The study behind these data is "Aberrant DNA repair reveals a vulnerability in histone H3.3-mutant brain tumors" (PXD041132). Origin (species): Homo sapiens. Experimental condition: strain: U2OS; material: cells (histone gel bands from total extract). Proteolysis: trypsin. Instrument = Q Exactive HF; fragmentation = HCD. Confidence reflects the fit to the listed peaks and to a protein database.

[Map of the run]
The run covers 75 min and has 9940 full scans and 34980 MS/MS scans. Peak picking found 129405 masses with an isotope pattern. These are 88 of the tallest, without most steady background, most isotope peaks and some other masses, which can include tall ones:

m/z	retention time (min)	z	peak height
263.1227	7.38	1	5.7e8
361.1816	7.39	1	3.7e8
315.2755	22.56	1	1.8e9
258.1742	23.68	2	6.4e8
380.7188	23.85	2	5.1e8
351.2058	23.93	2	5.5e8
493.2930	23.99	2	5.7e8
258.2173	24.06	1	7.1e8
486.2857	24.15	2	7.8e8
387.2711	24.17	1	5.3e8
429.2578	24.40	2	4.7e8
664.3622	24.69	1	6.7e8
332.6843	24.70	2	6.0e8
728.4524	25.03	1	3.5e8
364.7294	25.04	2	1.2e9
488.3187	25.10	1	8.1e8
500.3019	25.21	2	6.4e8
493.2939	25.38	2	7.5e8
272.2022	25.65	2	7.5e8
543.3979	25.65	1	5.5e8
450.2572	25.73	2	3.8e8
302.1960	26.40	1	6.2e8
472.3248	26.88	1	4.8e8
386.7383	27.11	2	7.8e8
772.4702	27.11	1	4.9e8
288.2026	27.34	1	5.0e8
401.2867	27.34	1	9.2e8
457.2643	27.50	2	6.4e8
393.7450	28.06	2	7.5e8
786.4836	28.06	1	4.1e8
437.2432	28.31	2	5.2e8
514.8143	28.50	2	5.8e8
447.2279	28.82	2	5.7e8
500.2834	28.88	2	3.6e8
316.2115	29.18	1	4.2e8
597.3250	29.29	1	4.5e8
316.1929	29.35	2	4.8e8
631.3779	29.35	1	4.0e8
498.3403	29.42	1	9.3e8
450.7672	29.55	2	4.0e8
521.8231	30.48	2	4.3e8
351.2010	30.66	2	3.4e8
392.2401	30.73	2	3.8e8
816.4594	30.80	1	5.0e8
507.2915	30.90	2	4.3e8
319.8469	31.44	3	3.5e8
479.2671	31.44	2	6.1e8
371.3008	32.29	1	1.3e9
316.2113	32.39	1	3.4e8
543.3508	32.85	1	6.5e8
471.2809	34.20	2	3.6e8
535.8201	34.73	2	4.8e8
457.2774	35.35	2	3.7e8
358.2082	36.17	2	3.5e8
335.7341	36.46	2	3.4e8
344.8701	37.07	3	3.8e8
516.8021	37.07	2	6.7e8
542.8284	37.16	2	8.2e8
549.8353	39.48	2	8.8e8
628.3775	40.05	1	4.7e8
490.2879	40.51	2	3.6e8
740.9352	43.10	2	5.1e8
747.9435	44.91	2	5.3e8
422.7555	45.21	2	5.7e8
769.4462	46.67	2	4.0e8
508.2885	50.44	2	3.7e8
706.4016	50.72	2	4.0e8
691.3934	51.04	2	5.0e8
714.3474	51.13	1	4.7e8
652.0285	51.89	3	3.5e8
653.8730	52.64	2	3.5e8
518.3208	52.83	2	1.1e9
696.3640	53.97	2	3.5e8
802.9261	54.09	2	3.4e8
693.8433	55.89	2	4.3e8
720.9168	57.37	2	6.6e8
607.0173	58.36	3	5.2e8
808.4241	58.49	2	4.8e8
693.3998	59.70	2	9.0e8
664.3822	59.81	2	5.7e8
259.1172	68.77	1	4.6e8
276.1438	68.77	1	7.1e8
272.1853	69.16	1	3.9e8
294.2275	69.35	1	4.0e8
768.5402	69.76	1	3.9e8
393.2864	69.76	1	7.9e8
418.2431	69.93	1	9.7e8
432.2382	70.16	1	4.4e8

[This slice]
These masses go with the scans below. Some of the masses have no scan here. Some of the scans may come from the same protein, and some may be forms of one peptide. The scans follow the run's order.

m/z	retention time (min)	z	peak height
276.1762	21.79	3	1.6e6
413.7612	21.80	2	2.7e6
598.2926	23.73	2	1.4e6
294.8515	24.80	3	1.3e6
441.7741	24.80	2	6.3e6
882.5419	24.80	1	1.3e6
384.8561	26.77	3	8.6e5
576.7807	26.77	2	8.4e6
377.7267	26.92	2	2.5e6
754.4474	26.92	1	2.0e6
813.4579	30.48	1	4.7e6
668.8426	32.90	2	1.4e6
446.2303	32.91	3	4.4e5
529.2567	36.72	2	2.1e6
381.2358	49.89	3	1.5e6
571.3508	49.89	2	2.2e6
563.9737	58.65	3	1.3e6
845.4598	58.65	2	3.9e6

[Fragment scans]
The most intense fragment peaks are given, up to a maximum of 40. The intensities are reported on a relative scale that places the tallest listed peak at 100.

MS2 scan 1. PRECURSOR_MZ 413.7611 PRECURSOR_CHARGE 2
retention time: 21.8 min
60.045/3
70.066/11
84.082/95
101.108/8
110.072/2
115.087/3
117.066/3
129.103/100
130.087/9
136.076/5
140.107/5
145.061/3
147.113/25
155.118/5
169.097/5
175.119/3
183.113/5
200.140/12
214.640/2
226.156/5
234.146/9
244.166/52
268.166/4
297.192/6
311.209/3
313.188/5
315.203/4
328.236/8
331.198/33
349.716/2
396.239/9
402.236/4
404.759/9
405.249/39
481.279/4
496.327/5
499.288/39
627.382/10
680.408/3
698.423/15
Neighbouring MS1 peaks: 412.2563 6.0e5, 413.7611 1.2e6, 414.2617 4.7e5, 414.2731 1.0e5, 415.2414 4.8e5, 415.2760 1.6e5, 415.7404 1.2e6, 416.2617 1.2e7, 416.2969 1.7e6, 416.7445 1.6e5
Assigned peaks: y1 +K at 147.113, y2 +S at 234.146, y3 +P at 331.198, y4 +A at 402.236, y5 +P at 499.288, y6 +K at 627.382, y7 +A at 698.423, y7++ at 349.716, b2 +KA at 200.140, b3 +K at 328.236, b5 +PA at 496.327, b6++ +P at 297.192, b7 +S at 680.408, y1-H2O at 129.103, y1-NH3 at 130.087, y3-H2O at 313.188, y5-H2O at 481.279, b2-NH3 at 183.113, b3-NH3 at 311.209, a1 at 101.108, precursor-H2O++ at 404.759, precursor-NH3++ at 405.249, int(PA) at 169.097, int(KP) at 226.156, imm. S at 60.045, imm. P at 70.066, imm. K-NH3 at 84.082
Best hit: KAKPAPSK
Conf.: secure
Next best: none
Protein: Activator of 90 kDa heat shock protein ATPase homolog 1 (AHSA1, O95433)

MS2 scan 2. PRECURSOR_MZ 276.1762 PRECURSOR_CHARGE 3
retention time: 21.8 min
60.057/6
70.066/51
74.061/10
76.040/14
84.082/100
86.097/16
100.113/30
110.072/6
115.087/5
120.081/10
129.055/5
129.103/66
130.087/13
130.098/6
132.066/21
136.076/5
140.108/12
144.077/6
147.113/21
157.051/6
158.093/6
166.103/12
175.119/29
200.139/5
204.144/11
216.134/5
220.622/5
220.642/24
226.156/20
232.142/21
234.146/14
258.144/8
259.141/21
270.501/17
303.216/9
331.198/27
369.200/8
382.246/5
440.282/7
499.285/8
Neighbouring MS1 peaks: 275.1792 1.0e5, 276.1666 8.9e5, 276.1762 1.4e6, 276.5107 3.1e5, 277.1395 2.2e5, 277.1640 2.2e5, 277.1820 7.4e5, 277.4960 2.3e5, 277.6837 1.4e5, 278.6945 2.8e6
The same neutral mass as scan 1, at another charge and at about the same time. The peaks in common include scan 1's b2, y1, y2, y3 and y5.
Assigned peaks: y1 +K at 147.113, y1++ at 74.061, y2 +S at 234.146, y3 +P at 331.198, y3++ at 166.103, y5 +PA at 499.285, b2 +KA at 200.139, y1-H2O at 129.103, y1-NH3 at 130.087, y2-H2O at 216.134, b4-H2O++ at 204.144, precursor-NH3+++ at 270.501, imm. P at 70.066, imm. K-NH3 at 84.082
Best hit: KAKPAPSK
Conf.: secure
Next best: none
Protein: Activator of 90 kDa heat shock protein ATPase homolog 1 (AHSA1, O95433)

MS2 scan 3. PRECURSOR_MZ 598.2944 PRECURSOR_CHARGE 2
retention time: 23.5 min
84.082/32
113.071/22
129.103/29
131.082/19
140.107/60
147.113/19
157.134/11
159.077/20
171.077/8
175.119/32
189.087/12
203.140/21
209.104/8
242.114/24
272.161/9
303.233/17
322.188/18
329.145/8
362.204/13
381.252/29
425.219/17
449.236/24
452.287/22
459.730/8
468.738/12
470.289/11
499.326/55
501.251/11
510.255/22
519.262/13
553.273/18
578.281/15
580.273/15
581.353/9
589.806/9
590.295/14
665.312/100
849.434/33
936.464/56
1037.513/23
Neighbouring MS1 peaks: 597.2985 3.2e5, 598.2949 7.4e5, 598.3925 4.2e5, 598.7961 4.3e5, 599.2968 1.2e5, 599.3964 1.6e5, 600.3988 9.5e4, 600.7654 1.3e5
Assigned peaks: y1 +K at 147.113, y3 +SQ at 362.204, y4 +S at 449.236, y5 +E at 578.281, y6 +S at 665.312, y7 +K[Propionyl] at 849.434, y7++ at 425.219, y8 +S at 936.464, y8++ at 468.738, y9 +T at 1037.513, y9++ at 519.262, b2 +AS at 159.077, y1-H2O at 129.103, y8-H2O++ at 459.730, y9-H2O++ at 510.255, b3-H2O at 242.114, b4-H2O at 329.145, a2 at 131.082, int(ST-H2O) at 171.077, int(ST) at 189.087, int(SK[Propionyl]) at 272.161, imm. K-NH3 at 84.082
Best hit: ASTSK[Propionyl]SESSQK
Conf.: probable
Next best: none
Protein: Small ribosomal subunit protein eS6 (RPS6, P62753)

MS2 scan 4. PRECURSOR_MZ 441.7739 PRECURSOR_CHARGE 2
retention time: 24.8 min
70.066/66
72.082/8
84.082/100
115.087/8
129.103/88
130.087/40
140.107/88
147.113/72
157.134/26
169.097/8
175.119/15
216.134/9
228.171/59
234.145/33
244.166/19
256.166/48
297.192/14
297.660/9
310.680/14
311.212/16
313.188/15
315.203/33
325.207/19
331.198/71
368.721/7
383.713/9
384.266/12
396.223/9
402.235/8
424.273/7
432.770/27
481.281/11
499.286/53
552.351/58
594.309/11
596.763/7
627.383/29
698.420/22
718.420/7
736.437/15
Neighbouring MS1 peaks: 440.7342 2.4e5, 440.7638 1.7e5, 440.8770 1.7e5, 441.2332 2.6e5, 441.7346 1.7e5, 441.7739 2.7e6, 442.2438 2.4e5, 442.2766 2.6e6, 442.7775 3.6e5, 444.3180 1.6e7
Compared with scan 1, the neutral mass is about 56.03 Da heavier. The peaks in common include scan 1's y1, y2, y3, y4, y5, y6 and y7. Moved by the same mass, divided by the ion's charge: that scan's b2 to 256.166, b5 to 552.351, b6++ to 325.207, b7 to 736.437.
Assigned peaks: y1 +K at 147.113, y2 +S at 234.145, y3 +P at 331.198, y4 +A at 402.235, y5 +P at 499.286, y6 +K at 627.383, y7 +A at 698.420, b2 +K[Propionyl]A at 256.166, b5 +KPA at 552.351, b6++ +P at 325.207, b7 +S at 736.437, b7++ at 368.721, y1-H2O at 129.103, y1-NH3 at 130.087, y2-H2O at 216.134, y3-H2O at 313.188, y5-H2O at 481.281, b7-H2O at 718.420, a1 at 157.134, a2 at 228.171, precursor-H2O++ at 432.770, int(PA) at 169.097, int(AKP) at 297.192, imm. P at 70.066, imm. K-NH3 at 84.082
Best hit: K[Propionyl]AKPAPSK
Conf.: favoured
Next best: [Propionyl]-KAKPAPSK (outside chance)
Protein: Activator of 90 kDa heat shock protein ATPase homolog 1 (AHSA1, O95433)

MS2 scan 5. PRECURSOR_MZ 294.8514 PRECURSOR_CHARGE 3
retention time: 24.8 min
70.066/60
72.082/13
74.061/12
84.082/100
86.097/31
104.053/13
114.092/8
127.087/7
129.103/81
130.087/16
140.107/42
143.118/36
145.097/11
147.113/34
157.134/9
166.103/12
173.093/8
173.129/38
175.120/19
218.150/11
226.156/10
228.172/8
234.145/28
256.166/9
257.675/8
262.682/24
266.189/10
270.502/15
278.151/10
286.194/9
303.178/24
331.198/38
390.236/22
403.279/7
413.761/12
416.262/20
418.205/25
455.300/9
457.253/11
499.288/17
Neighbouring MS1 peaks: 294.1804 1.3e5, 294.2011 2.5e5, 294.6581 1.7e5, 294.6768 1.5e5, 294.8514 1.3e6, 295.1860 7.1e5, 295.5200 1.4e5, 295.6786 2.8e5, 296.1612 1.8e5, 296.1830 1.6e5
Compared with scan 1, the neutral mass is about 56.02 Da heavier. The peaks in common include that scan's y1, y2, y3 and y5. Moved by the same mass: scan 1's b2 to 256.166.
Assigned peaks: y1 +K at 147.113, y1++ at 74.061, y2 +S at 234.145, y3 +P at 331.198, y3++ at 166.103, y5 +PA at 499.288, b2 +K[Propionyl]A at 256.166, y1-H2O at 129.103, y1-NH3 at 130.087, a1 at 157.134, a2 at 228.172, imm. P at 70.066, imm. K-NH3 at 84.082
Best hit: K[Propionyl]AKPAPSK
Conf.: probable
Next best: none
Protein: Activator of 90 kDa heat shock protein ATPase homolog 1 (AHSA1, O95433)

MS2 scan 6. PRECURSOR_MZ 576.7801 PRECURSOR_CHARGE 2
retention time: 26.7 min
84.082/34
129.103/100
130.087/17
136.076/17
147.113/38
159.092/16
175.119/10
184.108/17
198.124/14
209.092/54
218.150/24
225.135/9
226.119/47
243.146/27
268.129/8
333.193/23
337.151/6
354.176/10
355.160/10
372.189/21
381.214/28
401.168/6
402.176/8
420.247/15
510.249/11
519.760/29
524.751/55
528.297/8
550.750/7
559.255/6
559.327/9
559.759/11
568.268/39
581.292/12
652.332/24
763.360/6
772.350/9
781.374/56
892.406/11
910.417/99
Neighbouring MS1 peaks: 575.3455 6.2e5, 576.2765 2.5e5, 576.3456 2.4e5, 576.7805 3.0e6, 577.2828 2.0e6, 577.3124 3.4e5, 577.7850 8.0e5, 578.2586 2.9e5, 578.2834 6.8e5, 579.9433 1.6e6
Assigned peaks: y1 +K at 147.113, y2 +A at 218.150, y3 +Y at 381.214, y5 +AE at 581.292, y6 +A at 652.332, y7 +E at 781.374, y8 +E at 910.417, y9++ +K at 519.760, b2 +NK at 243.146, b3 +E at 372.189, b7 at 772.350, y1-H2O at 129.103, y1-NH3 at 130.087, y7-H2O at 763.360, y8-H2O at 892.406, b2-H2O at 225.135, b2-NH3 at 226.119, b3-H2O at 354.176, b3-NH3 at 355.160, precursor-NH3++ at 568.268, int(EEAA) at 401.168, imm. K-NH3 at 84.082, imm. Y at 136.076
Best hit: NKEEAAEYAK
Conf.: secure
Next best: none
Protein: Small ribosomal subunit protein eS6 (RPS6, P62753)

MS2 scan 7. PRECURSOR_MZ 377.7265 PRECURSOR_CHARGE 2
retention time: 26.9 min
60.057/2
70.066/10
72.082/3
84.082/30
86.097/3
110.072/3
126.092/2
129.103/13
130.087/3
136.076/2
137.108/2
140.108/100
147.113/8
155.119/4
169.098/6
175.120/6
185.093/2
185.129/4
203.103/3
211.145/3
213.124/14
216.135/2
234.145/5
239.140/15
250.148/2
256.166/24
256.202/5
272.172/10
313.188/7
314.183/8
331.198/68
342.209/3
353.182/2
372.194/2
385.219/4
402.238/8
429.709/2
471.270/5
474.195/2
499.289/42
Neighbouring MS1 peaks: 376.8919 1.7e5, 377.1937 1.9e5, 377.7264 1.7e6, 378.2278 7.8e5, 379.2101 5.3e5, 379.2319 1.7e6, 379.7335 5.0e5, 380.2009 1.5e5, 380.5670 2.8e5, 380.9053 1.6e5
Relative to scan 5, this peptide measures about 128.09 Da lighter. Shared peaks include scan 5's y1, y2, y3 and y5.
Assigned peaks: y1 +K at 147.113, y2 +S at 234.145, y3 +P at 331.198, y4 +A at 402.238, y5 +P at 499.289, y5++ at 250.148, y6++ +K[Propionyl] at 342.209, b2 +AK[Propionyl] at 256.166, y1-H2O at 129.103, y1-NH3 at 130.087, y2-H2O at 216.135, y3-H2O at 313.188, b2-NH3 at 239.140, int(PA) at 169.098, int(PS) at 185.093, int(PAPS) at 353.182, imm. P at 70.066, imm. K-NH3 at 84.082
Best hit: AK[Propionyl]PAPSK
Conf.: probable
Next best: none
Protein: Activator of 90 kDa heat shock protein ATPase homolog 1 (AHSA1, O95433)

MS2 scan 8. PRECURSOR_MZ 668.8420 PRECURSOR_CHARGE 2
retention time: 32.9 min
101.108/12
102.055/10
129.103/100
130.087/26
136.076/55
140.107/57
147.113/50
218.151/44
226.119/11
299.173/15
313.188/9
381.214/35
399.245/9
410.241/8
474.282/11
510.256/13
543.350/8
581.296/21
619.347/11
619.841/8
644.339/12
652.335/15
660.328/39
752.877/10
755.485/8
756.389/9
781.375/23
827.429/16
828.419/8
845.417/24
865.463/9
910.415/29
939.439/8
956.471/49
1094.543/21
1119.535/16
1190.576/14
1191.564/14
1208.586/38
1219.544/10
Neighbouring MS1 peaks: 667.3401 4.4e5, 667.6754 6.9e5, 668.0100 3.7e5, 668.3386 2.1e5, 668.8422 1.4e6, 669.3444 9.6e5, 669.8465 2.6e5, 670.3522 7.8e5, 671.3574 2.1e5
Relative to scan 6, the neutral mass is about 184.12 Da heavier. The peaks in common include scan 6's y1, y2, y3, y5, y6, y7 and y8. Shifted by that mass: that scan's b7 to 956.471 (b8 here).
Assigned peaks: y1 +K at 147.113, y2 +A at 218.151, y3 +Y at 381.214, y4 +E at 510.256, y5 +A at 581.296, y6 +A at 652.335, y7 +E at 781.375, y8 +E at 910.415, y9 +K[Propionyl] at 1094.543, y10 +N at 1208.586, b6 at 756.389, b7 +A at 827.429, b8 +E at 956.471, b9 +Y at 1119.535, b10 +A at 1190.576, y1-H2O at 129.103, y1-NH3 at 130.087, y10-NH3 at 1191.564, b2-NH3 at 226.119, b3-NH3 at 410.241, b8-NH3 at 939.439, a1 at 101.108, precursor-NH3++ at 660.328, int(NK[Propionyl]) at 299.173, imm. E at 102.055, imm. Y at 136.076
Best hit: KNK[Propionyl]EEAAEYAK
Conf.: probable
Next best: none
Protein: Small ribosomal subunit protein eS6 (RPS6, P62753)

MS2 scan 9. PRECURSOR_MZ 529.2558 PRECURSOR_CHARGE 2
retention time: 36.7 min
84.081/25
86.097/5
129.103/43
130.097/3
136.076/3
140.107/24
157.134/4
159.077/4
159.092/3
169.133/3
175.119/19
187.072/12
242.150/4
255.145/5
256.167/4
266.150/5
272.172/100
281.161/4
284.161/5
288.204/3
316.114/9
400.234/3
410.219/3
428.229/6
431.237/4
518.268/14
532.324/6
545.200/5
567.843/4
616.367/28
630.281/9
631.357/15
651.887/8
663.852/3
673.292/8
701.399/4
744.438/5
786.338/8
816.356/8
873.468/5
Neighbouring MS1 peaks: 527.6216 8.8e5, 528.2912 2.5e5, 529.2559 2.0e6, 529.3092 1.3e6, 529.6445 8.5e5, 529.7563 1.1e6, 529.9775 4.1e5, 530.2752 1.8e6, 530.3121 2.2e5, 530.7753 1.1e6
Assigned peaks: y1 +R at 175.119, y2 +P at 272.172, y6 at 630.281, y7 +W at 816.356, b2 +[Acetyl]-AK at 242.150, b3 +W at 428.229, b7 at 786.338, y2-NH3 at 255.145, b3-H2O at 410.219, a3 at 400.234, imm. K-NH3 at 84.081, imm. W at 159.092
Best hit: [Acetyl]-AKWGEGDPR
Conf.: secure
Next best: none
Protein: Activator of 90 kDa heat shock protein ATPase homolog 1 (AHSA1, O95433)

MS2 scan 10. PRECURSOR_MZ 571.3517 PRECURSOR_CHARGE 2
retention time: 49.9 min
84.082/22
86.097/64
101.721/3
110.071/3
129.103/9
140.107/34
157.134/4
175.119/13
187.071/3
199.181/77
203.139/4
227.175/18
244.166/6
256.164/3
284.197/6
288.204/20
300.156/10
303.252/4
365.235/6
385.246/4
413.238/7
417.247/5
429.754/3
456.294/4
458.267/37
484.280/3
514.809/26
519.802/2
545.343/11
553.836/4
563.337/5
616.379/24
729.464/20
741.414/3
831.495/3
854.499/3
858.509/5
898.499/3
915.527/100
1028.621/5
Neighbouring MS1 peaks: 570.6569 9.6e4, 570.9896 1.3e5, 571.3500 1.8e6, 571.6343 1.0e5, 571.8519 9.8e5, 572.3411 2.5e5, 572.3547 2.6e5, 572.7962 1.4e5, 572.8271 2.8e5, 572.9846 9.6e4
Assigned peaks: y1 +R at 175.119, y2 +I at 288.204, y3 +E at 417.247, y4 +K at 545.343, y5 +A at 616.379, y6 +L at 729.464, y6++ at 365.235, y7 +E at 858.509, y7++ at 429.754, y8 +G at 915.527, y8++ at 458.267, y9 +I at 1028.621, y9++ at 514.809, b2 +LI at 227.175, b3 +G at 284.197, b4 +E at 413.238, b8 at 854.499, y8-NH3 at 898.499, a2 at 199.181, a4 at 385.246, int(GE) at 187.071, int(IGE) at 300.156, imm. K-NH3 at 84.082, imm. L/I at 86.097
Best hit: LIGELAKEIR
Conf.: secure
Next best: none
Protein: Protein S100-A13 (S100A13, Q99584)

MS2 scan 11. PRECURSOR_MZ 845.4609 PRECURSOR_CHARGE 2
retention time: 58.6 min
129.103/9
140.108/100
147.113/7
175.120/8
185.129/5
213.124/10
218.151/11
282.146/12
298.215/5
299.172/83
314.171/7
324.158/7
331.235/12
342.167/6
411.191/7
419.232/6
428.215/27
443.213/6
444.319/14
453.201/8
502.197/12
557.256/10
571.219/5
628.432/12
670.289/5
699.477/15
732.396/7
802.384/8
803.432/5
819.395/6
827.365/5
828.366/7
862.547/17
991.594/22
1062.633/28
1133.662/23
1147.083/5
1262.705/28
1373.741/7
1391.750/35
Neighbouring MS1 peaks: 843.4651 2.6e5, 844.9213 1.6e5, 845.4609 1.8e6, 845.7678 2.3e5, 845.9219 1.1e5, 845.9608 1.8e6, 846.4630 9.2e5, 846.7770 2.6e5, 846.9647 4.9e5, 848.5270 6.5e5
Assigned peaks: y1 +K at 147.113, y2 +A at 218.151, y3 +L at 331.235, y4 +L at 444.319, y6 +AK[Propionyl] at 699.477, y7 +Y at 862.547, y8 +E at 991.594, y9 +A at 1062.633, y10 +A at 1133.662, y11 +E at 1262.705, y12 +E at 1391.750, b2 +NK[Propionyl] at 299.172, b3 +E at 428.215, b4 +E at 557.256, y1-H2O at 129.103, y12-H2O at 1373.741, b2-NH3 at 282.146, b3-NH3 at 411.191, int(LA) at 185.129, int(K[Propionyl]L) at 298.215, int(K[Propionyl]E) at 314.171, int(YAK[Propionyl]) at 419.232, int(K[Propionyl]EE) at 443.213
Best hit: NK[Propionyl]EEAAEYAK[Propionyl]LLAK
Conf.: probable
Next best: none
Protein: Small ribosomal subunit protein eS6 (RPS6, P62753)

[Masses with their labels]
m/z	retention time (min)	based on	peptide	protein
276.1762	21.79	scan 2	KAKPAPSK	AHSA1
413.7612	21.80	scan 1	KAKPAPSK	AHSA1
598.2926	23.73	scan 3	ASTSK[Propionyl]SESSQK	RPS6
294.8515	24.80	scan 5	K[Propionyl]AKPAPSK	AHSA1
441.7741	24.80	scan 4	K[Propionyl]AKPAPSK (site uncertain)	AHSA1
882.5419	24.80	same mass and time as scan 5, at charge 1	K[Propionyl]AKPAPSK	AHSA1
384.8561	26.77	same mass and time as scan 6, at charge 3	NKEEAAEYAK	RPS6
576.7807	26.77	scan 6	NKEEAAEYAK	RPS6
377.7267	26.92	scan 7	AK[Propionyl]PAPSK	AHSA1
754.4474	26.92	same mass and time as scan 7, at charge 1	AK[Propionyl]PAPSK	AHSA1
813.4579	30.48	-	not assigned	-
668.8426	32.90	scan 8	KNK[Propionyl]EEAAEYAK	RPS6
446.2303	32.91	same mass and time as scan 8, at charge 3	KNK[Propionyl]EEAAEYAK	RPS6
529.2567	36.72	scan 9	[Acetyl]-AKWGEGDPR	AHSA1
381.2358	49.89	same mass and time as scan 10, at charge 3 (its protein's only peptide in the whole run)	LIGELAKEIR	S100A13 (rests on one peptide)
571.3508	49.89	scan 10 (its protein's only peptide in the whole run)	LIGELAKEIR	S100A13 (rests on one peptide)
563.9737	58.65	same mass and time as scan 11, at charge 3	NK[Propionyl]EEAAEYAK[Propionyl]LLAK	RPS6
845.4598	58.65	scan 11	NK[Propionyl]EEAAEYAK[Propionyl]LLAK	RPS6

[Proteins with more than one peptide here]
- Scans 1, 2, 4, 5, 7 and 9: 3 peptides of Activator of 90 kDa heat shock protein ATPase homolog 1 (AHSA1, O95433). These scans cover residues 2-10 and 187-194 of its 338 residues.
- Scans 3, 6, 8 and 11: 4 peptides of Small ribosomal subunit protein eS6 (RPS6, P62753). These scans cover residues 201-215 and 239-249 of its 249 residues.